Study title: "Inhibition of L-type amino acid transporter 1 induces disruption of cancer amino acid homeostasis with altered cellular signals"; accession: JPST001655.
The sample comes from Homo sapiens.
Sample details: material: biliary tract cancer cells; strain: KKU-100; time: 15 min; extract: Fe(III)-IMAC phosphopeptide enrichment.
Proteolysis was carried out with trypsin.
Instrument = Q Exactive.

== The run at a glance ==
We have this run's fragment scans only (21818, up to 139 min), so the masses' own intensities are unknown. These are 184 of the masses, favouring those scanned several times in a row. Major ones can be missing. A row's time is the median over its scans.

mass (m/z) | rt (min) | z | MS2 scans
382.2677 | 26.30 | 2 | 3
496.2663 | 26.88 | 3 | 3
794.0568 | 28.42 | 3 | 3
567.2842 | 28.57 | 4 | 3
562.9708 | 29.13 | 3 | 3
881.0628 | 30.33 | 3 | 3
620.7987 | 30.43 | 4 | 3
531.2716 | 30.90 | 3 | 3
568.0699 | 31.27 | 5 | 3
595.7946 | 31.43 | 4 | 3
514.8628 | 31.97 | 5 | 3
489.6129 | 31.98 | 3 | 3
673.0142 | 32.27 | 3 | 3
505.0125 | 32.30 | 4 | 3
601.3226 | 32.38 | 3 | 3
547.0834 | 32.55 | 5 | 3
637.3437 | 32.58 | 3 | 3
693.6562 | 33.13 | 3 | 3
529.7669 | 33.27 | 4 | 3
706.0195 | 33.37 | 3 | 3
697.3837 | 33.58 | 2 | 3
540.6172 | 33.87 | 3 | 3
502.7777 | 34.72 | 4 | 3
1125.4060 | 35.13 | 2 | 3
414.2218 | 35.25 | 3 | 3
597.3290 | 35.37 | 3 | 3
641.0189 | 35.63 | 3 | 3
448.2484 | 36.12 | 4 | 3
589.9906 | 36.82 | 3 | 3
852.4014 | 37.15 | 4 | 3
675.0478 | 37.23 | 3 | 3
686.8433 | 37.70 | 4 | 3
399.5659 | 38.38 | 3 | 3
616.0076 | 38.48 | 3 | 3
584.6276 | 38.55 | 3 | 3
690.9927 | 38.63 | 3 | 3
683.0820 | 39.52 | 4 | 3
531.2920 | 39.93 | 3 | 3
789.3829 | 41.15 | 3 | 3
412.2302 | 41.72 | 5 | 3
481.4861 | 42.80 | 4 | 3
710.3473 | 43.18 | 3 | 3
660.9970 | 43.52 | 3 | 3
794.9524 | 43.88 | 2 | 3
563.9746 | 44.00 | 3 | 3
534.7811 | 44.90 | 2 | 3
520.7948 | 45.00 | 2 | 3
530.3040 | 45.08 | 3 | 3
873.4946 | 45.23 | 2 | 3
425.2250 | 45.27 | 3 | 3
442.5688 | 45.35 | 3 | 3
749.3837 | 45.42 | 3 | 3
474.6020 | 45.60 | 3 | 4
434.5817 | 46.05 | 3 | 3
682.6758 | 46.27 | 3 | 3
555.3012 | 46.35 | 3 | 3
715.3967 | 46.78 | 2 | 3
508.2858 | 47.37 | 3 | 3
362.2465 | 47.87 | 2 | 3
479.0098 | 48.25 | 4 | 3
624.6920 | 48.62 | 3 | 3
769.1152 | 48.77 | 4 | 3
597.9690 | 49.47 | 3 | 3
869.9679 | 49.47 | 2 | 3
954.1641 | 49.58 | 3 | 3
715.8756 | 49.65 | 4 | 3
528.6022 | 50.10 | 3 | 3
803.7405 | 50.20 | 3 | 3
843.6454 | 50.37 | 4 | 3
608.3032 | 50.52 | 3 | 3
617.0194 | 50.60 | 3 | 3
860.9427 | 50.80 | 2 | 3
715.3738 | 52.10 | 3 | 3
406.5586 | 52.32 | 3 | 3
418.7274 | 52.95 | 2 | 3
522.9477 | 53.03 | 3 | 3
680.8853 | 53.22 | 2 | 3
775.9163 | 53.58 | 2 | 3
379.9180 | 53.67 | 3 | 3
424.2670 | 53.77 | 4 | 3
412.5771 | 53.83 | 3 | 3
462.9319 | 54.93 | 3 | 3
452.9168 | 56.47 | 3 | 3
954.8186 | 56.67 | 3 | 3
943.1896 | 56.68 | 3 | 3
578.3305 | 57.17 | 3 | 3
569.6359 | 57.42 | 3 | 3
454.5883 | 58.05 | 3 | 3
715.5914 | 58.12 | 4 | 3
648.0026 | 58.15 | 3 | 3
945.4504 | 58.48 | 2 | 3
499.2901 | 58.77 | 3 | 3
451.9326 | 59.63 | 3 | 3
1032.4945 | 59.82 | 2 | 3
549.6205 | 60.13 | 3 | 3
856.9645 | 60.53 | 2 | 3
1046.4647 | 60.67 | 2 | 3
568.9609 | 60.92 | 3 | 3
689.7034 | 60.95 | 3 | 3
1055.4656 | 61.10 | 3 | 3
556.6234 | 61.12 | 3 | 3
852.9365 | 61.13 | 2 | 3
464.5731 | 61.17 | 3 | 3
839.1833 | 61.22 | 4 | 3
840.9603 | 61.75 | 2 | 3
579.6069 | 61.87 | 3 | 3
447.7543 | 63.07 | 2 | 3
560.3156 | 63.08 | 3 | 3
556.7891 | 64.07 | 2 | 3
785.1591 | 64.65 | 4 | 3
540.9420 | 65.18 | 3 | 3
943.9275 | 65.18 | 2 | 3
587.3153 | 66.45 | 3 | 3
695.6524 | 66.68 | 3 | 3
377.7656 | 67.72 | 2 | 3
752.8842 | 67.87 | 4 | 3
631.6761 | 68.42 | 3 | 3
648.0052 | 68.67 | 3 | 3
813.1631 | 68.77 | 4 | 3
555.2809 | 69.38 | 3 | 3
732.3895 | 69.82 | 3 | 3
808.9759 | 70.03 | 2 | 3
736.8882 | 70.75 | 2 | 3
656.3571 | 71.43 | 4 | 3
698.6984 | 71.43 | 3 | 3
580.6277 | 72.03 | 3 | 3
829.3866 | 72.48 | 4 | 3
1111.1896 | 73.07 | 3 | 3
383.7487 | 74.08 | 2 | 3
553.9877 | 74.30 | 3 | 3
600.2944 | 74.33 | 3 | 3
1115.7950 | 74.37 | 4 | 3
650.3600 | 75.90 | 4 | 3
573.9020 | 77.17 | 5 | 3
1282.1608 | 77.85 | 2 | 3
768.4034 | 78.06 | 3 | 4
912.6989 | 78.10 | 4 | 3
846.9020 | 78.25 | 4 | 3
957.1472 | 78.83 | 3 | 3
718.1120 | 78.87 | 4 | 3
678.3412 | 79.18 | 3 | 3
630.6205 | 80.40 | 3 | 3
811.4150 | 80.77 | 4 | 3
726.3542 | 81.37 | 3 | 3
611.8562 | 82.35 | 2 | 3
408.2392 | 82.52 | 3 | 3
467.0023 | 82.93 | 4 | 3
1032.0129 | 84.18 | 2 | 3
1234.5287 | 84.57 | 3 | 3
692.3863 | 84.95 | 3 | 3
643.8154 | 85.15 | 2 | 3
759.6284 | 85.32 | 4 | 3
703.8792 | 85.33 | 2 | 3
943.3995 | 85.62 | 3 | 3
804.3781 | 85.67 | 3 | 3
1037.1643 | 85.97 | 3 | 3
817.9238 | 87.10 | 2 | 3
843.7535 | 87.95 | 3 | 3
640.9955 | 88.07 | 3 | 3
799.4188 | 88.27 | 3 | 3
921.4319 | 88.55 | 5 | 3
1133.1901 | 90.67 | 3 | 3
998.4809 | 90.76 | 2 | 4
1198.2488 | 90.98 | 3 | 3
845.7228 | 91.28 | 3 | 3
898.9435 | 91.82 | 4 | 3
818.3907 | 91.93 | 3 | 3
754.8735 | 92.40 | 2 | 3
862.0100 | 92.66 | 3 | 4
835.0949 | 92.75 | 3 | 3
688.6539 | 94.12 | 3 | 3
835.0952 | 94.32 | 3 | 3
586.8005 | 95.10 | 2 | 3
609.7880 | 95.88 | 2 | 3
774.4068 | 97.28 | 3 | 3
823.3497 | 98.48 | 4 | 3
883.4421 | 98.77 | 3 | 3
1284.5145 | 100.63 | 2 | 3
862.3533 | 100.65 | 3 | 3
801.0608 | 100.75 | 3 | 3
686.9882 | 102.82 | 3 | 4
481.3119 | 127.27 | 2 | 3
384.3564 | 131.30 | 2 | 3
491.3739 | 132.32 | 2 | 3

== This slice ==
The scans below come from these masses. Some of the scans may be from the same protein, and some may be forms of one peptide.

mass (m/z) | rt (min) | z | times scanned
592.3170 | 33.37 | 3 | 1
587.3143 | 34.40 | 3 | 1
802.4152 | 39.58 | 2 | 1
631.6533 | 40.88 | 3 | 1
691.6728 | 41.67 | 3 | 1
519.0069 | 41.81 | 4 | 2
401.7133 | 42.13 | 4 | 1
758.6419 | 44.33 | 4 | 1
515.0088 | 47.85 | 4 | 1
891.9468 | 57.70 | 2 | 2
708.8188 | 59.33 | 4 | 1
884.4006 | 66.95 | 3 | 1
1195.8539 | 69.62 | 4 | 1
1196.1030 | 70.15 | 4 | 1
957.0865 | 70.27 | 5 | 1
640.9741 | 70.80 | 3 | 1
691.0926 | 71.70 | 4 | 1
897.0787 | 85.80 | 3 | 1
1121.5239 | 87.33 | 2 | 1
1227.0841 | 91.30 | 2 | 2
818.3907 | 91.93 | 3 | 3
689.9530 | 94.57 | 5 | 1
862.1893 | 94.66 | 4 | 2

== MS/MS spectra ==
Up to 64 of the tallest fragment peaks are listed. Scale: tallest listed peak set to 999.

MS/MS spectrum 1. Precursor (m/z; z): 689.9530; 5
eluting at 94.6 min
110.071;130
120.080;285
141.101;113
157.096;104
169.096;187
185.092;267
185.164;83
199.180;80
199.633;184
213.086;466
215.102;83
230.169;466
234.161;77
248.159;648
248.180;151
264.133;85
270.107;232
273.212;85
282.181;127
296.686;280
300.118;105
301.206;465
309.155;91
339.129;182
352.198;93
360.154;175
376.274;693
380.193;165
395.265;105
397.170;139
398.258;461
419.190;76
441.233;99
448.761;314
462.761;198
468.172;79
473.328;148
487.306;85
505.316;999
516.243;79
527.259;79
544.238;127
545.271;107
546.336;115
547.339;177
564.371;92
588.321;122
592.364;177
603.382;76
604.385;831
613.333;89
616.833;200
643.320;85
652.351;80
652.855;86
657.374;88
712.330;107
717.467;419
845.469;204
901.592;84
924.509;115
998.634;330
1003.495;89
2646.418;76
Labelled peaks: y1 +K[+229.1629] (376.274), y2 +E (505.316), y3 +V (604.385), y4 +L (717.467), y6 +AL (901.592), y7 +P (998.634), b1 +[+229.1629]-A (301.206), b2 +P (398.258), b4 +PP (592.364), y2-H2O (487.306), b7-H3PO4 (845.469), a1 (273.212), a4 (564.371), internal PDG (270.107), internal PAL (282.181), internal SPD (300.118), internal PPGG (309.155), internal PDF (360.154), internal PPGGA (380.193), internal PALL (395.265), internal PSPD (397.170), internal PSPDF (544.238), F immonium (120.080), whole tag (230.169)
Likeliest peptide: [+229.1629]-APPPPSS[+79.9663]PPPGGAPDGSEPSPDFPALLVEK[+229.1629]
Conf.: 65%
Other possibilities: [+229.1629]-APPPPS[+79.9663]SPPPGGAPDGSEPSPDFPALLVEK[+229.1629] (prob. 20%)
From: Phosphatidylinositol 3-kinase regulatory subunit beta (PIK3R2, O00459)

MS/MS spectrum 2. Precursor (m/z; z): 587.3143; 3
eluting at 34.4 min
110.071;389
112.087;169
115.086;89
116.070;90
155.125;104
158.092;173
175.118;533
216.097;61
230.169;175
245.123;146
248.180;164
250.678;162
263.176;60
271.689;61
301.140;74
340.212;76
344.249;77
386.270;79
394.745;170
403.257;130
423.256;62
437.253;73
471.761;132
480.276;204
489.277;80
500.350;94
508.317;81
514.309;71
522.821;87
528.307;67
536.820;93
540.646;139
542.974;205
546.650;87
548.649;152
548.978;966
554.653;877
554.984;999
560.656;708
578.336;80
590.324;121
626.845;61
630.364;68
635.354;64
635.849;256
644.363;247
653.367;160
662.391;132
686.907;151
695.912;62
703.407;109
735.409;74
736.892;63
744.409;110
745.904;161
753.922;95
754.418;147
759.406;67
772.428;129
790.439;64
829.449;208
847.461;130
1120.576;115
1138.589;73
Labelled peaks: y1 +R (175.118), y4 +NIS (489.277), y5 +T (590.324), y6 +L (703.407), b1 +[+229.1629]-R (386.270), b2²⁺ +R (271.689), y1-NH3 (158.092), y2-NH3 (245.123), y7-H3PO4 (772.428), y8-H3PO4 (829.449), y11-H3PO4 (1120.576), b2-NH3²⁺ (263.176), b4-NH3²⁺ (340.212), b6-NH3²⁺ (437.253), b7-H3PO4²⁺ (480.276), b8-H3PO4²⁺ (536.820), b10-H3PO4²⁺ (644.363), p-H3PO4³⁺ (554.653), H immonium (110.071), R-NH3 immonium (112.087), whole tag (230.169), p-H3PO4³⁺ M+1 (554.984)
Likeliest peptide: [+229.1629]-RRPGHGS[+79.9663]LTNISR
Conf.: 99%
From: SLIT-ROBO Rho GTPase-activating protein 1 (SRGAP1, Q7Z6B7)

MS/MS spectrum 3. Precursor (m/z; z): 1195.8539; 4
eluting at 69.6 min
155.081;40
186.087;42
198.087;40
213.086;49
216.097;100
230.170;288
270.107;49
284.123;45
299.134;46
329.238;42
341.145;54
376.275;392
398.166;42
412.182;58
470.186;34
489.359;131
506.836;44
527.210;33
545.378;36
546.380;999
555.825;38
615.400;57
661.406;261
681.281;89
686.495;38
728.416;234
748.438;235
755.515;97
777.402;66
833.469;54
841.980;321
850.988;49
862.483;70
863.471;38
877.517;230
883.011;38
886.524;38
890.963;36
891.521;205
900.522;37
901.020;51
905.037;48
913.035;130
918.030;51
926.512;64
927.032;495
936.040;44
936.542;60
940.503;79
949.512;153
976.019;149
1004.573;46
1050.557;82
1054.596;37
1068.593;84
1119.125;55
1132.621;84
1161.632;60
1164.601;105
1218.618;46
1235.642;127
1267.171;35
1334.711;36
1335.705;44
Labelled peaks: y1 +K[+229.1629] (376.275), y2 +L (489.359), y3 +G (546.380), y4 +N[+0.9840] (661.406), y5 +S (748.438), y6 +N (862.483), y7 +S (949.512), y8 +T (1050.557), y9 +N (1164.601), y10 +A (1235.642), y11 +V (1334.711), b1 +[+229.1629]-V (329.238), b2 +K[+229.1629] (686.495), b12²⁺ (850.988), b13²⁺ +V (900.522), b14²⁺ +A (936.040), y10-NH3 (1218.618), b3-H2O (755.515), b5-H2O²⁺ (506.836), b10-H2O²⁺ (728.416), b12-H2O²⁺ (841.980), b13-H2O²⁺ (891.521), b14-H2O²⁺ (927.032), b17-H2O²⁺ (1068.593), b18-H2O²⁺ (1132.621), b19-NH3²⁺ (1161.632), b21-H2O²⁺ (1267.171), internal PG (155.081), internal QG (186.087), internal NT-H2O (198.087), internal PD (213.086), internal NT (216.097), internal GPD (270.107), internal PGE (284.123), internal PDQ (341.145), internal QGPD (398.166), internal PGEQ (412.182), internal PDQE (470.186), whole tag (230.170), b13²⁺ M+1 (901.020), b14²⁺ M+1 (936.542), y11 M+1 (1335.705)
Likeliest peptide: [+229.1629]-VK[+229.1629]STRPGSSDINVAPGEQGPDQEET[+79.9663]NTLVANTSNSN[+0.9840]GLK[+229.1629]
Conf.: 70%
Other possibilities: [+229.1629]-VK[+229.1629]S[+79.9663]TRPGSSDINVAPGEQGPDQEETNTLVANTSNSNGLK[+229.1629] at M+1 (prob. 15%)
From: Proton-coupled zinc antiporter SLC30A1 (SLC30A1, Q9Y6M5)

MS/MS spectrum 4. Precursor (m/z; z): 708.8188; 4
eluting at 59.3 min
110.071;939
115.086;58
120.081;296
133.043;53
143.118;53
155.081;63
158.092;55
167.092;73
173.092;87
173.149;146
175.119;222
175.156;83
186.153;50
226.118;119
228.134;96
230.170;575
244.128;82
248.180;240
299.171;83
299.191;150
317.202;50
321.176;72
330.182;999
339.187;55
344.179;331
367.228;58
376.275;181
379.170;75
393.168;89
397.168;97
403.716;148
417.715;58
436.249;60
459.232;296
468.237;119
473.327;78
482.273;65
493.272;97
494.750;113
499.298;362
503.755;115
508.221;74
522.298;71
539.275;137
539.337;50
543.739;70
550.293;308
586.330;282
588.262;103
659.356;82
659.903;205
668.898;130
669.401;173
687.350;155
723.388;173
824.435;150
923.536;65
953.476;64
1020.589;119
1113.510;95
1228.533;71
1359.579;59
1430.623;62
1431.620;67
Labelled peaks: y1 +R (175.119), y4 +PQV (499.298), y5 +S (586.330), y6 +H (723.388), y7 +T (824.435), y8 +E (953.476), y9 +C[+57.0215] (1113.510), y10 +D (1228.533), y11 +M (1359.579), y12 +A (1430.623), b1 +[+229.1629]-H (367.228), b5²⁺ (393.168), b9²⁺ (588.262), y1-NH3 (158.092), y4-NH3 (482.273), y7-H2O²⁺ (403.716), b2-H3PO4 (436.249), b3-H3PO4 (493.272), b4-H3PO4 (550.293), b5-H3PO4 (687.350), b5-H3PO4²⁺ (344.179), b6-H3PO4²⁺ (417.715), b7-H3PO4²⁺ (468.237), b7-H2O²⁺ (508.221), b8-H3PO4²⁺ (503.755), b8-H2O²⁺ (543.739), b9-H3PO4²⁺ (539.275), internal TA-H2O (155.081), internal TA (173.092), internal PQ (226.118), internal VQ (228.134), internal TAA (244.128), internal AVQ (299.171), H immonium (110.071), F immonium (120.081), C(cam) immonium (133.043), whole tag (230.170), y12 M+1 (1431.620)
Likeliest peptide: [+229.1629]-HS[+79.9663]GGHFTAAVQAMDC[+57.0215]ETHSPQVR
Conf.: 99%
From: Dual specificity tyrosine-phosphorylation-regulated kinase 1A (DYRK1A, Q13627)

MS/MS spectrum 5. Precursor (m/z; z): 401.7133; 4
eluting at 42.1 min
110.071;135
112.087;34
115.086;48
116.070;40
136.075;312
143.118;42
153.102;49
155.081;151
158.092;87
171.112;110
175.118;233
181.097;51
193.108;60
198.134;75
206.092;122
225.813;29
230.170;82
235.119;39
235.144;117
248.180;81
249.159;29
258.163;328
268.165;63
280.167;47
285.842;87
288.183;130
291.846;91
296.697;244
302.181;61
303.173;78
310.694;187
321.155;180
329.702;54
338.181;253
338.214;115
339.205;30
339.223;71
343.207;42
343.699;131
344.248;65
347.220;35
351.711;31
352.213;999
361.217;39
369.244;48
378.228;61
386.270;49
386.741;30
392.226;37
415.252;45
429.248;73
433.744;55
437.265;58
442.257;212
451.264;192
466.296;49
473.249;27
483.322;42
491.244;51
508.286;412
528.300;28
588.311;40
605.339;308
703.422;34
Labelled peaks: y1 +R (175.118), b1 +[+229.1629]-R (386.270), b2 +P (483.322), b4²⁺ +GH (339.205), y1-NH3 (158.092), y6-H3PO4²⁺ (343.207), b2-NH3 (466.296), H immonium (110.071), R-NH3 immonium (112.087), whole tag (230.170)
Likeliest peptide: [+229.1629]-RPGHGSLTNIS[+79.9663]R
Conf.: 70%
Other possibilities: [+229.1629]-RPGHGSLT[+79.9663]NISR (prob. 15%)
From: SLIT-ROBO Rho GTPase-activating protein 1 (SRGAP1, Q7Z6B7)

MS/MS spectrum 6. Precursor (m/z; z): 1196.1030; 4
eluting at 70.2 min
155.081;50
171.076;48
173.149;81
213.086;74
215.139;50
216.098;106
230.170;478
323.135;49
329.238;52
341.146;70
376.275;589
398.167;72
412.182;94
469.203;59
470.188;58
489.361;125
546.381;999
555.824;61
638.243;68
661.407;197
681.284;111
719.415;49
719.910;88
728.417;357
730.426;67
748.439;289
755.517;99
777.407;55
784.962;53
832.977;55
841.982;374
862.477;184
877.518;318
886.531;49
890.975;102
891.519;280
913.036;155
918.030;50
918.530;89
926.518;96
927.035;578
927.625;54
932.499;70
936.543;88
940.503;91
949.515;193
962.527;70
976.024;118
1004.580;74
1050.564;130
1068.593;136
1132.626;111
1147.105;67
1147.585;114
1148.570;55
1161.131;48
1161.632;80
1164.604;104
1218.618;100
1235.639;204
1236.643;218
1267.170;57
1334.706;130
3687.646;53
Labelled peaks: y1 +K[+229.1629] (376.275), y2 +L (489.361), y3 +G (546.381), y4 +N[+0.9840] (661.407), y5 +S (748.439), y6 +N (862.477), y7 +S (949.515), y8 +T (1050.564), y9 +N (1164.604), y10 +A (1235.639), y11 +V (1334.706), b1 +[+229.1629]-V (329.238), b5²⁺ (555.824), b10²⁺ (777.407), b12²⁺ +IN (890.975), b13²⁺ +V (940.503), b14²⁺ +A (976.024), y5-H2O (730.426), y9-NH3 (1147.585), y10-NH3 (1218.618), b3-H3PO4 (755.517), b10-H3PO4²⁺ (728.417), b11-H3PO4²⁺ (784.962), b12-H3PO4²⁺ (841.982), b13-H3PO4²⁺ (891.519), b14-H3PO4²⁺ (927.035), b17-H3PO4²⁺ (1068.593), b18-H3PO4²⁺ (1132.626), b19-H3PO4²⁺ (1161.131), b21-H3PO4²⁺ (1267.170), internal PG (155.081), internal PD (213.086), internal TL (215.139), internal TN (216.098), internal PDQ (341.146), internal QGPD (398.167), internal PGEQ (412.182), internal PGEQG (469.203), internal PDQE (470.188), whole tag (230.170), b19-H3PO4²⁺ M+1 (1161.632), y10 M+1 (1236.643)
Likeliest peptide: [+229.1629]-VK[+229.1629]S[+79.9663]TRPGSSDINVAPGEQGPDQEETNTLVANTSNSN[+0.9840]GLK[+229.1629] at M+1
Conf.: 90%
From: Proton-coupled zinc antiporter SLC30A1 (SLC30A1, Q9Y6M5)

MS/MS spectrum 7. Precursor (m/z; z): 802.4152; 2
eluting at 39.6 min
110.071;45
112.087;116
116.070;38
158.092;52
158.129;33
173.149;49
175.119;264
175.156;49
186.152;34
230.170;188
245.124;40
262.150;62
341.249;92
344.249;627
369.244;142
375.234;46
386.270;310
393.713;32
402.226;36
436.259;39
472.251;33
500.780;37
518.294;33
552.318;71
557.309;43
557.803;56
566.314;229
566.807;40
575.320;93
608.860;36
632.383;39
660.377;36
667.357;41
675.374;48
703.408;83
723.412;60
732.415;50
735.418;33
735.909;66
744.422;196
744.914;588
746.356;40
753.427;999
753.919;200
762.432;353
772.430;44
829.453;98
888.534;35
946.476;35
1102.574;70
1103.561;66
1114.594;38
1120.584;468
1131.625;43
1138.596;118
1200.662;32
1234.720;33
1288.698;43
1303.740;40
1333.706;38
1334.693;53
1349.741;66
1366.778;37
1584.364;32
Against scan 2, this peptide measures about 156.11 Da lighter. The peaks in common include that scan's b1, y1 and y6.
Labelled peaks: y1 +R (175.119), y2 +S (262.150), y3 +I (375.234), y6 +LTN (703.408), b1 +[+229.1629]-R (386.270), y1-NH3 (158.092), y2-NH3 (245.124), y4-NH3 (472.251), y7-H3PO4 (772.430), y8-H3PO4 (829.453), y11-H3PO4 (1120.584), b4-NH3 (660.377), b6-H3PO4²⁺ (402.226), b9-H3PO4 (1131.625), b9-H3PO4²⁺ (566.314), p-H3PO4²⁺ (753.427), H immonium (110.071), R-NH3 immonium (112.087), whole tag (230.170)
Likeliest peptide: [+229.1629]-RPGHGS[+79.9663]LTNISR
Conf.: 99%
From: SLIT-ROBO Rho GTPase-activating protein 1 (SRGAP1, Q7Z6B7)

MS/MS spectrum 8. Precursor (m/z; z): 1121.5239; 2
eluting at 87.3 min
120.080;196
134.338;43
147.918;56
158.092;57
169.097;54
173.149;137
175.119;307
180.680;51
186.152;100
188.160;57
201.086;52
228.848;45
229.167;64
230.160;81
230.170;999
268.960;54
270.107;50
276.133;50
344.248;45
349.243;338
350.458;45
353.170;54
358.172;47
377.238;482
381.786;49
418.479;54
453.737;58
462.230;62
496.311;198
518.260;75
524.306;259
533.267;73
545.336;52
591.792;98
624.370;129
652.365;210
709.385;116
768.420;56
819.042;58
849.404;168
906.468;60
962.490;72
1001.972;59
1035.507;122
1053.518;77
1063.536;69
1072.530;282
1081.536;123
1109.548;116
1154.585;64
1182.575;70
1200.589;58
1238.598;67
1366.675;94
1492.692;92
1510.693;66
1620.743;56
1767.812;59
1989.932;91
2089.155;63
Labelled peaks: y1 +R (175.119), y4 +SAE (462.230), y5 +A (533.267), y9 (849.404), y10 +L (962.490), y11 +F (1109.548), y12 +E (1238.598), b1 +[+229.1629]-F (377.238), b2 +F (524.306), b3 +Q (652.365), b4 +G (709.385), y1-NH3 (158.092), y3-NH3 (358.172), y15-H3PO4 (1492.692), y17-H3PO4 (1767.812), b6-H3PO4 (906.468), b7-H3PO4 (1035.507), b8-H3PO4 (1182.575), a1 (349.243), a2 (496.311), a3 (624.370), p-H3PO4²⁺ (1072.530), internal AE (201.086), internal FQ (276.133), internal QEFL (518.260), F immonium (120.080), whole tag (230.170)
Likeliest peptide: [+229.1629]-FFQGS[+79.9663]QEFLASASASAER
Conf.: 99%
From: Zinc finger CCCH-type antiviral protein 1 (ZC3HAV1, Q7Z2W4)

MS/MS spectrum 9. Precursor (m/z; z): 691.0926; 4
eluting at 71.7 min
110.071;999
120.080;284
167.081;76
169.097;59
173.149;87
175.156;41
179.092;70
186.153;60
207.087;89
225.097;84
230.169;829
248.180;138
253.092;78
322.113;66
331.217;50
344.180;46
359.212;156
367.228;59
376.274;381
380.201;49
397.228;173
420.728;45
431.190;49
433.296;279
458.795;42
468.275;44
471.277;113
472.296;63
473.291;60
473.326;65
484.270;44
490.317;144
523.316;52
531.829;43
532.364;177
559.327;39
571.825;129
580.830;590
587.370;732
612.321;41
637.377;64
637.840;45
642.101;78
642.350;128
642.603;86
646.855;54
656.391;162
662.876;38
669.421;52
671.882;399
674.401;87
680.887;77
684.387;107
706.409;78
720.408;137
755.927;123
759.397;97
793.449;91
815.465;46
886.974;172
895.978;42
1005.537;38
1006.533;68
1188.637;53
Labelled peaks: y1 +K[+229.1629] (376.274), y2 +N (490.317), y3 +P (587.370), b1 +[+229.1629]-E (359.212), b2 +L (472.296), b3 +S (559.327), b4²⁺ +K[+229.1629] (458.795), b5²⁺ +E (523.316), b6²⁺ +D (580.830), b7²⁺ +L (637.377), y2-NH3 (473.291), y4-H3PO4 (656.391), y5-H3PO4 (793.449), y5-H3PO4²⁺ (397.228), y9-H3PO4²⁺ (612.321), b6-H2O²⁺ (571.825), b8-H3PO4²⁺ (671.882), b9-H3PO4²⁺ (720.408), b10-H3PO4²⁺ (755.927), b12-H3PO4²⁺ (886.974), a1 (331.217), internal PA (169.097), internal DH-CO (225.097), internal DH (253.092), internal PAFD (431.190), H immonium (110.071), F immonium (120.080), whole tag (230.169)
Likeliest peptide: [+229.1629]-ELSK[+229.1629]EDLS[+79.9663]PAFDHS[+79.9663]PNK[+229.1629]
Conf.: 99%
From: Tyrosine-protein phosphatase non-receptor type 2 (PTPN2, P17706)

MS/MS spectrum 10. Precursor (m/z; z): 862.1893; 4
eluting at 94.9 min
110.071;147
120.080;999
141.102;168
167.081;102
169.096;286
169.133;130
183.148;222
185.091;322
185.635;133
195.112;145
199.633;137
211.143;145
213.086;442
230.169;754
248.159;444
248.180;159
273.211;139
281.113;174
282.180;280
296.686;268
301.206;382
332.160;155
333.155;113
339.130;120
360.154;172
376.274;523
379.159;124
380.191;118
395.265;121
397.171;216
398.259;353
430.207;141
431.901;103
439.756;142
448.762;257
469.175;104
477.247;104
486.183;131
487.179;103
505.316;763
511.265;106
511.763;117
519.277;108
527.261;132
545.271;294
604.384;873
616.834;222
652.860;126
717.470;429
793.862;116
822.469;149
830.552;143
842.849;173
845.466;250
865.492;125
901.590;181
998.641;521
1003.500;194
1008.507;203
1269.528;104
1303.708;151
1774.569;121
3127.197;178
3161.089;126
Labelled peaks: y1 +K[+229.1629] (376.274), y2 +E (505.316), y3 +V (604.384), y4 +L (717.470), y5 +L (830.552), y6 +A (901.590), y7 +P (998.641), b1 +[+229.1629]-A (301.206), b2 +P (398.259), b7-H3PO4 (845.466), a1 (273.211), internal PAL (282.180), internal PDF (360.154), internal PPGGA (380.191), internal PALL (395.265), internal PSPD (397.171), internal PPPGGA (477.247), internal PDGSE (486.183), F immonium (120.080), whole tag (230.169)
Likeliest peptide: [+229.1629]-APPPPSS[+79.9663]PPPGGAPDGSEPSPDFPALLVEK[+229.1629]
Conf.: 65%
Other possibilities: [+229.1629]-APPPPS[+79.9663]SPPPGGAPDGSEPSPDFPALLVEK[+229.1629] (prob. 20%)
From: Phosphatidylinositol 3-kinase regulatory subunit beta (PIK3R2, O00459)

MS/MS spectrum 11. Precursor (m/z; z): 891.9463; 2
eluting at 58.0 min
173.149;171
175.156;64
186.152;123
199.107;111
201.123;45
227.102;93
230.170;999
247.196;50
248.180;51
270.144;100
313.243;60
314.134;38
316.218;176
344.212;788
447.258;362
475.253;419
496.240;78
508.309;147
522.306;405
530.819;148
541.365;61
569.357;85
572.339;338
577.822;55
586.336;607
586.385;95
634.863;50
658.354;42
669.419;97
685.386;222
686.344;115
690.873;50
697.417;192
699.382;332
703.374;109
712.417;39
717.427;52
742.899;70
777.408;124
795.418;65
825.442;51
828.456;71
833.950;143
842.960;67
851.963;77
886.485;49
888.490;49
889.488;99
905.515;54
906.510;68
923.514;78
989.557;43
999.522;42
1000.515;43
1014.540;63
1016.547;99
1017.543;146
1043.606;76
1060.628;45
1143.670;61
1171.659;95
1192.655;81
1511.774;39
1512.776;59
Labelled peaks: b1 +[+229.1629]-N (344.212), b2 +M (475.253), b4 +PN (686.344), b5 +K[+229.1629] (1043.606), b5²⁺ (522.306), b6 +Q (1171.659), b6²⁺ (586.336), b7²⁺ +P (634.863), b8²⁺ +E (699.382), b9²⁺ +S (742.899), y2-H3PO4 (201.123), b6-NH3²⁺ (577.822), b8-NH3²⁺ (690.873), b10-H3PO4²⁺ (777.408), a1 (316.218), a2 (447.258), a4 (658.354), a6 (1143.670), p-H3PO4²⁺ (842.960), internal PE-CO (199.107), internal PE (227.102), internal PES (314.134), internal PNK[+229.1629] (569.357), internal PNK[+229.1629]Q (697.417), internal K[+229.1629]QPE (712.417), internal PNK[+229.1629]QPE (923.514), whole tag (230.170)
Likeliest peptide: [+229.1629]-NMPNK[+229.1629]QPESS[+79.9663]L
Conf.: 90%
Other possibilities: [+229.1629]-NMPNK[+229.1629]QPES[+79.9663]SL (prob. 5%)
From: Proton-coupled zinc antiporter SLC30A1 (SLC30A1, Q9Y6M5)

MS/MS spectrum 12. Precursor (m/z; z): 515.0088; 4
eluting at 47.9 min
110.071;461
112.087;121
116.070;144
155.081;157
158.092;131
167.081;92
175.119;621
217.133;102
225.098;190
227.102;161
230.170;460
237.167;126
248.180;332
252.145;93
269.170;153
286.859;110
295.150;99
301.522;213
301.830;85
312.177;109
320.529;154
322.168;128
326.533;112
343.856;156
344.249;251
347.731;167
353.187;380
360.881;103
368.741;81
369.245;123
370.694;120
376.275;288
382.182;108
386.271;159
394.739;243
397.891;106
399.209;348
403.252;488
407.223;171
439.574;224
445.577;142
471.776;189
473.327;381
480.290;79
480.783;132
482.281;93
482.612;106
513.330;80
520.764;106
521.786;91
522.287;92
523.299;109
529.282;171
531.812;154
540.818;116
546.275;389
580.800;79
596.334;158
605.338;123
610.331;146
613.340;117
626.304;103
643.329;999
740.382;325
Labelled peaks: y1 +R (175.119), y2 +H (312.177), y3 +S (399.209), y4 +F (546.275), y5 +P (643.329), y5²⁺ (322.168), y6 +P (740.382), y6²⁺ (370.694), b1 +[+229.1629]-R (386.271), b4²⁺ +PPR (368.741), b5³⁺ +S[+79.9663] (301.830), b7²⁺ +PG (529.282), b7³⁺ (353.187), y1-NH3 (158.092), y2-NH3 (295.150), y3-NH3 (382.182), y5-NH3 (626.304), b5-H3PO4²⁺ (403.252), b7-H3PO4²⁺ (480.290), b7-NH3²⁺ (520.764), b9-H3PO4²⁺ (610.331), internal PG (155.081), internal SH (225.098), internal EP (227.102), H immonium (110.071), R-NH3 immonium (112.087), whole tag (230.170)
Likeliest peptide: [+229.1629]-RPPRS[+79.9663]PGMEPPFSHR
Conf.: 99%
From: Telomerase protein component 1 (TEP1, Q99973)

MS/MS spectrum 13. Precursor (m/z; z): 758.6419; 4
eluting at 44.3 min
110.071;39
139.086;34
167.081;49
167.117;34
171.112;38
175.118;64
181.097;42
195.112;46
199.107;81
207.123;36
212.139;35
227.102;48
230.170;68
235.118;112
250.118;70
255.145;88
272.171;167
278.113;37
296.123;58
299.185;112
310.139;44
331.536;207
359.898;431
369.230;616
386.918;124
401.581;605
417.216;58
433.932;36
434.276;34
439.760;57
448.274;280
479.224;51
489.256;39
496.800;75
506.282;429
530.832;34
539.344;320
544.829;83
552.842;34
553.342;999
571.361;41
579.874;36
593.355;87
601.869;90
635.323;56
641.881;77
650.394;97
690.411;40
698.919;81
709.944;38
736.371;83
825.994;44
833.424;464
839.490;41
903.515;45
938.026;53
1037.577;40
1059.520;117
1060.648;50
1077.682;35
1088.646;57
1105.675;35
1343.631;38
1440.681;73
Labelled peaks: y1 +R (175.118), y2 +P (272.171), y4 +PH (506.282), y5 +E (635.323), y6 +T (736.371), y7 +P (833.424), y7²⁺ (417.216), y9 +PE (1059.520), b6²⁺ (448.274), b6³⁺ (299.185), b7²⁺ +P (496.800), b7³⁺ (331.536), b8 +L (1105.675), b8²⁺ (553.342), b8³⁺ (369.230), b9²⁺ +P (601.869), b9³⁺ (401.581), b10²⁺ +P (650.394), b10³⁺ (433.932), b11²⁺ +P (698.919), b14²⁺ +PPS (839.490), b15²⁺ +Q (903.515), y2-NH3 (255.145), y4-NH3 (489.256), y12-H3PO4 (1343.631), y13-H3PO4 (1440.681), b6-NH3²⁺ (439.760), b8-NH3 (1088.646), b8-NH3²⁺ (544.829), b9-NH3²⁺ (593.355), b10-NH3²⁺ (641.881), b11-NH3²⁺ (690.411), b16-H3PO4²⁺ (938.026), a8 (1077.682), internal PP-CO (167.117), internal PT-CO (171.112), internal PT-H2O (181.097), internal PP (195.112), internal PT (199.107), internal PH-CO (207.123), internal PE (227.102), internal PH (235.118), H immonium (110.071), whole tag (230.170)
Likeliest peptide: [+229.1629]-RRPGAQPLPPPPPSQS[+79.9663]PEPTEPHPR
Conf.: 98%
From: Isoform 4 of Methyl-CpG-binding domain protein 1 (MBD1, Q9UIS9-4) (or a close relative)

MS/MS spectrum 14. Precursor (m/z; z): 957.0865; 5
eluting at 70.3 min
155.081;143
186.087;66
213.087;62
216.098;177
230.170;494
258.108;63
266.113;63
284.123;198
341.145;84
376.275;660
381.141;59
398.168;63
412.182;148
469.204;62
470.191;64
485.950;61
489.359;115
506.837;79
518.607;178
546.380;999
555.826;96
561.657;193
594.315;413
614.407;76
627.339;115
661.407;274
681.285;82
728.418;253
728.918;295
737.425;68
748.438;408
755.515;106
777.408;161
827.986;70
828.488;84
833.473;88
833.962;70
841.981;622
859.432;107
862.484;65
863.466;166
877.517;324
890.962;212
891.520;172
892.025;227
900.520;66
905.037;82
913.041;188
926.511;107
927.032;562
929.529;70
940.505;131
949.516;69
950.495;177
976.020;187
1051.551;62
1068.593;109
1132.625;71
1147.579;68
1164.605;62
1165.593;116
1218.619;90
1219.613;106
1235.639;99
Labelled peaks: y1 +K[+229.1629] (376.275), y2 +L (489.359), y3 +G (546.380), y4 +N[+0.9840] (661.407), y5 +S (748.438), y6 +N (862.484), y7 +S (949.516), y9 +NT (1164.605), y10 +A (1235.639), b5²⁺ (555.826), b10²⁺ (777.408), b10³⁺ (518.607), b12²⁺ +IN (890.962), b12³⁺ (594.315), b13²⁺ +V (940.505), b13³⁺ (627.339), b14²⁺ +A (976.020), y9-NH3 (1147.579), y10-NH3 (1218.619), b3-H3PO4 (755.515), b5-H3PO4²⁺ (506.837), b10-H3PO4²⁺ (728.418), b12-H3PO4²⁺ (841.981), b13-H3PO4²⁺ (891.520), b14-H3PO4²⁺ (927.032), b17-H3PO4²⁺ (1068.593), b18-H3PO4²⁺ (1132.625), internal PG (155.081), internal QG (186.087), internal PD (213.087), internal TN (216.098), internal EQ (258.108), internal PGE-H2O (266.113), internal PGE (284.123), internal PDQ (341.145), internal QGPD (398.168), internal PGEQ (412.182), internal PGEQG (469.204), internal PDQE (470.191), whole tag (230.170), b10-H3PO4²⁺ M+1 (728.918), b13-H3PO4²⁺ M+1 (892.025), y10-NH3 M+1 (1219.613)
Likeliest peptide: [+229.1629]-VK[+229.1629]S[+79.9663]TRPGSSDINVAPGEQGPDQEETNTLVANTSNSN[+0.9840]GLK[+229.1629] at M+1
Conf.: 90%
From: Proton-coupled zinc antiporter SLC30A1 (SLC30A1, Q9Y6M5)

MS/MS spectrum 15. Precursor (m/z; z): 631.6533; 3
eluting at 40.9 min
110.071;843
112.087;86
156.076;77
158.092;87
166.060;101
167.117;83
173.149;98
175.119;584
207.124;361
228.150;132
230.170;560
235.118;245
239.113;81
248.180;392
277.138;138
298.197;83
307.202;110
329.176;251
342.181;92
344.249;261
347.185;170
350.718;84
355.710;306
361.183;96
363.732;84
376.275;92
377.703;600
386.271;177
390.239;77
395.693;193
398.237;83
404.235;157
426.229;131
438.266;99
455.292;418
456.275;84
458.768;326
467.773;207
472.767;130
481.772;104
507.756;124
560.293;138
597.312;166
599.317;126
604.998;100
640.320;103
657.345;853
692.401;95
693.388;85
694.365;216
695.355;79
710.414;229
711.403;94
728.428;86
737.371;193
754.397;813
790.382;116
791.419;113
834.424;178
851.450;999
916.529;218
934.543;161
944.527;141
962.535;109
Labelled peaks: y1 +R (175.119), y4 +FTH (560.293), y5 +P (657.345), y5²⁺ (329.176), y6 +P (754.397), y6²⁺ (377.703), y7 +P (851.450), y7²⁺ (426.229), b1 +[+229.1629]-R (386.271), b2²⁺ +S[+79.9663] (277.138), b4²⁺ +PA (361.183), y1-NH3 (158.092), y5-NH3 (640.320), y6-NH3 (737.371), y7-NH3 (834.424), b2-H3PO4 (455.292), b2-H3PO4²⁺ (228.150), b5-H3PO4 (710.414), b5-H2O (790.382), b5-H3PO4²⁺ (355.710), b5-H2O²⁺ (395.693), b6-H3PO4²⁺ (404.235), b7-H3PO4 (944.527), b7-H3PO4²⁺ (472.767), internal PH-CO (207.124), internal PH (235.118), internal TH (239.113), internal PPF (342.181), H immonium (110.071), R-NH3 immonium (112.087), whole tag (230.170)
Likeliest peptide: [+229.1629]-RS[+79.9663]PASPHPPPFTHR
Conf.: 99%
From: Cytoplasmic polyadenylation element-binding protein 4 (CPEB4, Q17RY0)

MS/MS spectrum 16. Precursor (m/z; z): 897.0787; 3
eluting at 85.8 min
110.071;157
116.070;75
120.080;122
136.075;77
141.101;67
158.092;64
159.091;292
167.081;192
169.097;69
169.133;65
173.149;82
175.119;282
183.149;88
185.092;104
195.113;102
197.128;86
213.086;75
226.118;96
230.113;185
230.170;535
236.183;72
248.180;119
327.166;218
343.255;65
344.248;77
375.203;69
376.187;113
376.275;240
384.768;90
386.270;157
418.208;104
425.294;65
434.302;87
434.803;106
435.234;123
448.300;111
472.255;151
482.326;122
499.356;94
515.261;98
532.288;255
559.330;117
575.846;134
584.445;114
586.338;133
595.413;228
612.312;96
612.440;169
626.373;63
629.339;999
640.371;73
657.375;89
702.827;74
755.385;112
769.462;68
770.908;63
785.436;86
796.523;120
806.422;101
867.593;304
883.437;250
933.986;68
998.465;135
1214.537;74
Labelled peaks: y1 +R (175.119), y3 +PY (435.234), y4 +P (532.288), y5 +P (629.339), b1 +[+229.1629]-R (386.270), b2 +L (499.356), b3 +L (612.440), b5 +PS (796.523), b6²⁺ +V (448.300), y1-NH3 (158.092), y3-NH3 (418.208), y4-NH3 (515.261), y5-NH3 (612.312), y7-H3PO4 (755.385), y10-H3PO4 (998.465), y12-H3PO4 (1214.537), b2-NH3 (482.326), b3-NH3 (595.413), b8-H3PO4²⁺ (575.846), b9-H3PO4²⁺ (640.371), a3 (584.445), internal PS-H2O (167.081), internal PS (185.092), internal PP (195.113), Y immonium (136.075), W immonium (159.091), whole tag (230.170)
Likeliest peptide: [+229.1629]-RLLPSVWS[+79.9663]ESEDGAGS[+79.9663]PPPYR
Conf.: 99%
From: Isoform 4 of Methyl-CpG-binding domain protein 1 (MBD1, Q9UIS9-4) (or a close relative)

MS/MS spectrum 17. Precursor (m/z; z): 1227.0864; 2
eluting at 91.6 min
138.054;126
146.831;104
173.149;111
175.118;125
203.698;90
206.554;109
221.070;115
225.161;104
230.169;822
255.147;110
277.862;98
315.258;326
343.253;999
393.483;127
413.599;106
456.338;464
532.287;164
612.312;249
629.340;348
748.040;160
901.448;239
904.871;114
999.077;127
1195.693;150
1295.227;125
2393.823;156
Labelled peaks: y1 +R (175.118), y4 +PPY (532.287), y5 +P (629.340), y9 (901.448), b1 +[+229.1629]-L (343.253), b2 +L (456.338), y5-NH3 (612.312), a1 (315.258), whole tag (230.169)
Likeliest peptide: [+229.1629]-LLPS[+79.9663]VWSESEDGAGSPPPYR
Conf.: 40%
Other possibilities: [+229.1629]-LLPSVWS[+79.9663]ESEDGAGSPPPYR (prob. 25%); [+229.1629]-LLPSVWSES[+79.9663]EDGAGSPPPYR (prob. 20%)
From: Isoform 4 of Methyl-CpG-binding domain protein 1 (MBD1, Q9UIS9-4) (or a close relative)

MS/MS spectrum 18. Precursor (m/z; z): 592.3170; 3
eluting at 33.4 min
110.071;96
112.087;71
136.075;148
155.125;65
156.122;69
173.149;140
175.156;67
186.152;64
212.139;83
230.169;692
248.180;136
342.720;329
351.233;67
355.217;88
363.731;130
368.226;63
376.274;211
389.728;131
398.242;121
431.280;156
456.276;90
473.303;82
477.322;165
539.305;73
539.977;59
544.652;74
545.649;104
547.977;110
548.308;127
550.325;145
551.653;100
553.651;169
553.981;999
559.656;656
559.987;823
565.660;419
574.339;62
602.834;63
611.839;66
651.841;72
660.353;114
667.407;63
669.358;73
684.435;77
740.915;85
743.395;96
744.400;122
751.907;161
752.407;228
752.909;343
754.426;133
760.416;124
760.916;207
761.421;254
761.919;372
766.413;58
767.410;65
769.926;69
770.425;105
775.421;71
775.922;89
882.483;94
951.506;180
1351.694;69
Labelled peaks: y1 +K[+229.1629] (376.274), y2 +T (477.322), y4 +YN (754.426), y5 +Q (882.483), b2 +[+229.1629]-SR (473.303), b4²⁺ +PR (363.731), y3-NH3 (574.339), y6-H3PO4 (951.506), y8-H3PO4²⁺ (602.834), b2-NH3 (456.276), b4-NH3²⁺ (355.217), b5-H3PO4²⁺ (398.242), p-H3PO4³⁺ (559.656), R-NH3 immonium (112.087), Y immonium (136.075), whole tag (230.169), p-H3PO4³⁺ M+1 (559.987)
Likeliest peptide: [+229.1629]-SRPRS[+79.9663]QYNTK[+229.1629]
Conf.: 99%
From: SLIT-ROBO Rho GTPase-activating protein 1 (SRGAP1, Q7Z6B7)

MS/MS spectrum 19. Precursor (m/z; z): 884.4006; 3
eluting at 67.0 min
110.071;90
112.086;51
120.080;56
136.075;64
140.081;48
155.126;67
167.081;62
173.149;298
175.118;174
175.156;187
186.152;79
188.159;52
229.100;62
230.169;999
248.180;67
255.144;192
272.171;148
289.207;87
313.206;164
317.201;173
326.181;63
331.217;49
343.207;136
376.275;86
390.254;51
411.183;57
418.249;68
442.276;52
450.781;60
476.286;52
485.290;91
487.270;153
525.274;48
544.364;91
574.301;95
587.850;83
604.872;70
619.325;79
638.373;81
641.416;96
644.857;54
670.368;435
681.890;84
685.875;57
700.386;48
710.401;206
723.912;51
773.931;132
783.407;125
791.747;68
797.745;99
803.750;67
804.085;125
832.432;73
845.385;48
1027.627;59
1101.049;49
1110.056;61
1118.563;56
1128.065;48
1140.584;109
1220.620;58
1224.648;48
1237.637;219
Labelled peaks: y1 +R (175.118), y2 +P (272.171), y3 +A (343.207), y4 +V (442.276), y6 +PM (670.368), y7 +K[+229.1629] (1027.627), y8²⁺ +F (587.850), y9²⁺ +T (638.373), y10²⁺ +S (681.890), b1 +[+229.1629]-S (317.201), b2 +T (418.249), y2-NH3 (255.144), y3-NH3 (326.181), b3-H3PO4 (487.270), b4-H3PO4 (574.301), a1 (289.207), a2 (390.254), R-NH3 immonium (112.086), F immonium (120.080), whole tag (230.169)
Likeliest peptide: [+229.1629]-STS[+79.9663]SSS[+79.9663]DTM[+15.9949]STFK[+229.1629]PMVAPR
Conf.: 20%
Other possibilities: [+229.1629]-STS[+79.9663]SS[+79.9663]SDTM[+15.9949]STFK[+229.1629]PMVAPR (prob. 15%); [+229.1629]-STS[+79.9663]SSSDT[+79.9663]M[+15.9949]STFK[+229.1629]PMVAPR (prob. 10%); [+229.1629]-STSS[+79.9663]SS[+79.9663]DTM[+15.9949]STFK[+229.1629]PMVAPR (prob. 10%)
From: SLIT-ROBO Rho GTPase-activating protein 1 (SRGAP1, Q7Z6B7), if the peptide is right

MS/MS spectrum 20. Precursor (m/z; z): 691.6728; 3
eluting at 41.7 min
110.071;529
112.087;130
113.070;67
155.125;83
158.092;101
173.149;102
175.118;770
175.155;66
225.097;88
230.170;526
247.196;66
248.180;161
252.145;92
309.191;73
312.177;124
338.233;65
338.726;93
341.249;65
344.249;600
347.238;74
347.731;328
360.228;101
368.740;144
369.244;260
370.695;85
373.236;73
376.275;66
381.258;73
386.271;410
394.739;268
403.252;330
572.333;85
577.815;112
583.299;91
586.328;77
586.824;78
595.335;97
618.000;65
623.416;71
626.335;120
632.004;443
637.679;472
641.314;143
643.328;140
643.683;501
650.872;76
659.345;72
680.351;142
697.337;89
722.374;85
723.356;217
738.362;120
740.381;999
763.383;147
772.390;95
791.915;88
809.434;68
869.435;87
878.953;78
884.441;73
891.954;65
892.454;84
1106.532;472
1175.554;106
Against scan 12, this peptide measures about 15.99 Da heavier. Shared peaks include scan 12's b1, b4²⁺, y1, y2, y5, y6 and y6²⁺.
Labelled peaks: y1 +R (175.118), y2 +H (312.177), y5 +PFS (643.328), y6 +P (740.381), y6²⁺ (370.695), b1 +[+229.1629]-R (386.271), b4²⁺ +PPR (368.740), y1-NH3 (158.092), y6-H2O (722.374), y6-NH3 (723.356), y10-CH4SO (1106.532), b4-NH3²⁺ (360.228), b5-H3PO4²⁺ (403.252), H immonium (110.071), R-NH3 immonium (112.087), whole tag (230.170)
Likeliest peptide: [+229.1629]-RPPRS[+79.9663]PGM[+15.9949]EPPFSHR
Conf.: 98%
From: Telomerase protein component 1 (TEP1, Q99973)

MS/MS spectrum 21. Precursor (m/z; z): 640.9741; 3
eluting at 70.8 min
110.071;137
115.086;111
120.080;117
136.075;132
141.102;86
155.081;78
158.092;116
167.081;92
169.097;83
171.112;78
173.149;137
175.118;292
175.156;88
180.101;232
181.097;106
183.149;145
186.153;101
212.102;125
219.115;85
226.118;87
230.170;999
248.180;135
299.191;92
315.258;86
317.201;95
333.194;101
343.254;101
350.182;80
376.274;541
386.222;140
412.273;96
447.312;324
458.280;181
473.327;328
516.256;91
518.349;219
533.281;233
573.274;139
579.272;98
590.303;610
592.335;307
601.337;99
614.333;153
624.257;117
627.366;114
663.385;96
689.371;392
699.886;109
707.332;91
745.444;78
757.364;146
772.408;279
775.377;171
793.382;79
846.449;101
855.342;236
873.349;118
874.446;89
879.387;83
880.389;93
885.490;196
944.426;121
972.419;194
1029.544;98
Labelled peaks: y1 +R (175.118), y4 +PNF (533.281), y5 +G (590.303), y6 +V (689.371), b1 +[+229.1629]-S (317.201), b7 (873.349), b8 +V (972.419), y1-NH3 (158.092), y4-NH3 (516.256), y5-NH3 (573.274), y7-CH4SO (772.408), y8-CH4SO (885.490), b2-H3PO4 (386.222), b4-H2O (624.257), b7-H3PO4 (775.377), b7-H2O (855.342), b8-H3PO4 (874.446), a8 (944.426), F immonium (120.080), whole tag (230.170)
Likeliest peptide: [+229.1629]-SS[+79.9663]GTSSGVLM[+15.9949]VGPNFR
Conf.: 70%
Other possibilities: [+229.1629]-S[+79.9663]SGTSSGVLM[+15.9949]VGPNFR (prob. 15%); [+229.1629]-SSGTS[+79.9663]SGVLM[+15.9949]VGPNFR (prob. 5%); [+229.1629]-SSGT[+79.9663]SSGVLM[+15.9949]VGPNFR (prob. 5%)
From: Casein kinase I isoform gamma-2 (CSNK1G2, P78368)

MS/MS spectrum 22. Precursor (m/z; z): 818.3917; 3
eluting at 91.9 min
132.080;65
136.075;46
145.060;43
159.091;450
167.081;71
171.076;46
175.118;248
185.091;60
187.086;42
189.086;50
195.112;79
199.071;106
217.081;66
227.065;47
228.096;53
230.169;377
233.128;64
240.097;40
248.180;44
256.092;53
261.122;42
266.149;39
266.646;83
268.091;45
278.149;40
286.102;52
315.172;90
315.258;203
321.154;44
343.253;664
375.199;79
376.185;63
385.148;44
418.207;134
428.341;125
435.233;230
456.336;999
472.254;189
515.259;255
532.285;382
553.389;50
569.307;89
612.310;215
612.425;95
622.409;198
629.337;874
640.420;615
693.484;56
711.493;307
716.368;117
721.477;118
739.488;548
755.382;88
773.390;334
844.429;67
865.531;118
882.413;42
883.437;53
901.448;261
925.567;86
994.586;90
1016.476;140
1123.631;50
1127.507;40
Compared with scan 16, the neutral mass is about 236.06 Da lighter. The peaks in common include scan 16's y1, y3, y4 and y5.
Labelled peaks: y1 +R (175.118), y3 +PY (435.233), y4 +P (532.285), y4²⁺ (266.646), y5 +P (629.337), y5²⁺ (315.172), y6 +S (716.368), y7 +G (773.390), y8 +A (844.429), y9 +G (901.448), y10 +D (1016.476), b1 +[+229.1629]-L (343.253), b2 +L (456.336), b3 +P (553.389), b4 +S (640.420), b5 +V (739.488), b6 +W (925.567), y2-NH3 (321.154), y3-NH3 (418.207), y4-NH3 (515.259), y5-NH3 (612.310), y7-H2O (755.382), y9-H2O (883.437), y11-H2O (1127.507), b4-H2O (622.409), b5-H2O (721.477), b7-H3PO4 (994.586), b8-H3PO4 (1123.631), a1 (315.258), a2 (428.341), a4 (612.425), a5 (711.493), internal GS (145.060), internal PS-H2O (167.081), internal PS (185.091), internal ES-CO (189.086), internal PP (195.112), internal ES-H2O (199.071), internal ES (217.081), internal PY-CO (233.128), internal PY (261.122), Y immonium (136.075), W immonium (159.091), whole tag (230.169)
Likeliest peptide: [+229.1629]-LLPSVWS[+79.9663]ESEDGAGSPPPYR
Conf.: 65%
Other possibilities: [+229.1629]-LLPSVWSES[+79.9663]EDGAGSPPPYR (prob. 30%)
From: Isoform 4 of Methyl-CpG-binding domain protein 1 (MBD1, Q9UIS9-4) (or a close relative)

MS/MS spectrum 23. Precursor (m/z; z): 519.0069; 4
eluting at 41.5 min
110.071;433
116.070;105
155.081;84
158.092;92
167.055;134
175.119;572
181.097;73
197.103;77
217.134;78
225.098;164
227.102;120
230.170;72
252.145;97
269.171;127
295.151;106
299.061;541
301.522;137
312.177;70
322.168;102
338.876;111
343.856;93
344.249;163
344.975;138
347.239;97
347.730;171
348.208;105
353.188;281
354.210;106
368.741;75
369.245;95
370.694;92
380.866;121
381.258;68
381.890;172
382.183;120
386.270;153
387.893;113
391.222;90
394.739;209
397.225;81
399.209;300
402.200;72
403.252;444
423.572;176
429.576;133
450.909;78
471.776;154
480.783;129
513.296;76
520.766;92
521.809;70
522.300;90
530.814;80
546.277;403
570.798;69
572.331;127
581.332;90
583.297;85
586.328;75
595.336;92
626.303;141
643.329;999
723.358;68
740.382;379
Same neutral mass as scan 20, at another charge and at about the same time. Shared peaks include that scan's b1, b4²⁺, y1, y2, y5, y6 and y6²⁺.
Labelled peaks: y1 +R (175.119), y2 +H (312.177), y3 +S (399.209), y4 +F (546.277), y5 +P (643.329), y5²⁺ (322.168), y6 +P (740.382), y6²⁺ (370.694), b1 +[+229.1629]-R (386.270), b4²⁺ +PPR (368.741), b7³⁺ +S[+79.9663]PG (353.188), b8³⁺ +M[+15.9949] (402.200), y1-NH3 (158.092), y2-NH3 (295.151), y3-NH3 (382.183), y5-NH3 (626.303), y6-NH3 (723.358), b5-H3PO4²⁺ (403.252), b7-NH3²⁺ (520.766), internal PG (155.081), internal SH-CO (197.103), internal SH (225.098), internal EP (227.102), H immonium (110.071), whole tag (230.170)
Likeliest peptide: [+229.1629]-RPPRS[+79.9663]PGM[+15.9949]EPPFSHR
Conf.: 99%
From: Telomerase protein component 1 (TEP1, Q99973)

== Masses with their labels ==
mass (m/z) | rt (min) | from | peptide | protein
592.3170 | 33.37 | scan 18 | [+229.1629]-SRPRS[+79.9663]QYNTK[+229.1629] | SRGAP1
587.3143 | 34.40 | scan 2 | [+229.1629]-RRPGHGS[+79.9663]LTNISR | SRGAP1
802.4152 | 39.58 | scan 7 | [+229.1629]-RPGHGS[+79.9663]LTNISR | SRGAP1
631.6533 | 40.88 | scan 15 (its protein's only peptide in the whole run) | [+229.1629]-RS[+79.9663]PASPHPPPFTHR | CPEB4 (rests on one peptide)
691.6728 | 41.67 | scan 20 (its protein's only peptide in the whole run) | [+229.1629]-RPPRS[+79.9663]PGM[+15.9949]EPPFSHR | TEP1 (rests on one peptide)
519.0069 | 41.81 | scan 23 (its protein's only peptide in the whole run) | [+229.1629]-RPPRS[+79.9663]PGM[+15.9949]EPPFSHR | TEP1 (rests on one peptide)
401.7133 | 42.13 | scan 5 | [+229.1629]-RPGHGSLTNIS[+79.9663]R (site uncertain) | SRGAP1
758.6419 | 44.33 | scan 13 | [+229.1629]-RRPGAQPLPPPPPSQS[+79.9663]PEPTEPHPR | MBD1 (or a close relative)
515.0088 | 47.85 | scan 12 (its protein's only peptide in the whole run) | [+229.1629]-RPPRS[+79.9663]PGMEPPFSHR | TEP1 (rests on one peptide)
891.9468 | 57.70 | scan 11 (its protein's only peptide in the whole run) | [+229.1629]-NMPNK[+229.1629]QPESS[+79.9663]L (site uncertain) | SLC30A1 (rests on one peptide)
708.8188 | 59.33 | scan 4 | [+229.1629]-HS[+79.9663]GGHFTAAVQAMDC[+57.0215]ETHSPQVR | DYRK1A
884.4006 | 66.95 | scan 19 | [+229.1629]-STS[+79.9663]SSS[+79.9663]DTM[+15.9949]STFK[+229.1629]PMVAPR (only a guess) | SRGAP1, if the peptide is right
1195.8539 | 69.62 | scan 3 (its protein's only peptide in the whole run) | [+229.1629]-VK[+229.1629]STRPGSSDINVAPGEQGPDQEET[+79.9663]NTLVANTSNSN[+0.9840]GLK[+229.1629] (modification uncertain) | SLC30A1 (rests on one peptide)
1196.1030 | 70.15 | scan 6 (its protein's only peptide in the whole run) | [+229.1629]-VK[+229.1629]S[+79.9663]TRPGSSDINVAPGEQGPDQEETNTLVANTSNSN[+0.9840]GLK[+229.1629] at M+1 | SLC30A1 (rests on one peptide)
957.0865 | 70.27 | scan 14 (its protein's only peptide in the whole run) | [+229.1629]-VK[+229.1629]S[+79.9663]TRPGSSDINVAPGEQGPDQEETNTLVANTSNSN[+0.9840]GLK[+229.1629] at M+1 | SLC30A1 (rests on one peptide)
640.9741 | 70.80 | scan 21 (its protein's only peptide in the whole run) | [+229.1629]-SS[+79.9663]GTSSGVLM[+15.9949]VGPNFR (site uncertain) | CSNK1G2 (rests on one peptide)
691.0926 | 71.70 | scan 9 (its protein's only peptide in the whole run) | [+229.1629]-ELSK[+229.1629]EDLS[+79.9663]PAFDHS[+79.9663]PNK[+229.1629] | PTPN2 (rests on one peptide)
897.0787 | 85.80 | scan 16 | [+229.1629]-RLLPSVWS[+79.9663]ESEDGAGS[+79.9663]PPPYR | MBD1 (or a close relative)
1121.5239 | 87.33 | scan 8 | [+229.1629]-FFQGS[+79.9663]QEFLASASASAER | ZC3HAV1
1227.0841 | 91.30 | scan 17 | [+229.1629]-LLPS[+79.9663]VWSESEDGAGSPPPYR (site uncertain) | MBD1 (or a close relative)
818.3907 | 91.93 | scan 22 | [+229.1629]-LLPSVWS[+79.9663]ESEDGAGSPPPYR (site uncertain) | MBD1 (or a close relative)
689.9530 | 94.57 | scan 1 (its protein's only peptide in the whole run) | [+229.1629]-APPPPSS[+79.9663]PPPGGAPDGSEPSPDFPALLVEK[+229.1629] (site uncertain) | PIK3R2 (rests on one peptide)
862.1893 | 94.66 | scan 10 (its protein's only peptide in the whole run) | [+229.1629]-APPPPSS[+79.9663]PPPGGAPDGSEPSPDFPALLVEK[+229.1629] (site uncertain) | PIK3R2 (rests on one peptide)

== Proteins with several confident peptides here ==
- Scans 2, 5, 7 and 18: 3 peptides of SLIT-ROBO Rho GTPase-activating protein 1 (SRGAP1, Q7Z6B7). These scans cover residues 493-502 and 911-923 of its 1085 residues. Scan 19 may belong here too.
- Scans 3, 6, 11 and 14: 2 peptides of Proton-coupled zinc antiporter SLC30A1 (SLC30A1, Q9Y6M5). These scans cover residues 165-203 and 497-507 of its 507 residues.
- Scans 13, 16, 17 and 22: 3 peptides of Isoform 4 of Methyl-CpG-binding domain protein 1 (MBD1, Q9UIS9-4). These scans cover residues 282-306 and 328-348 of its 503 residues. Each could also come from a close relative.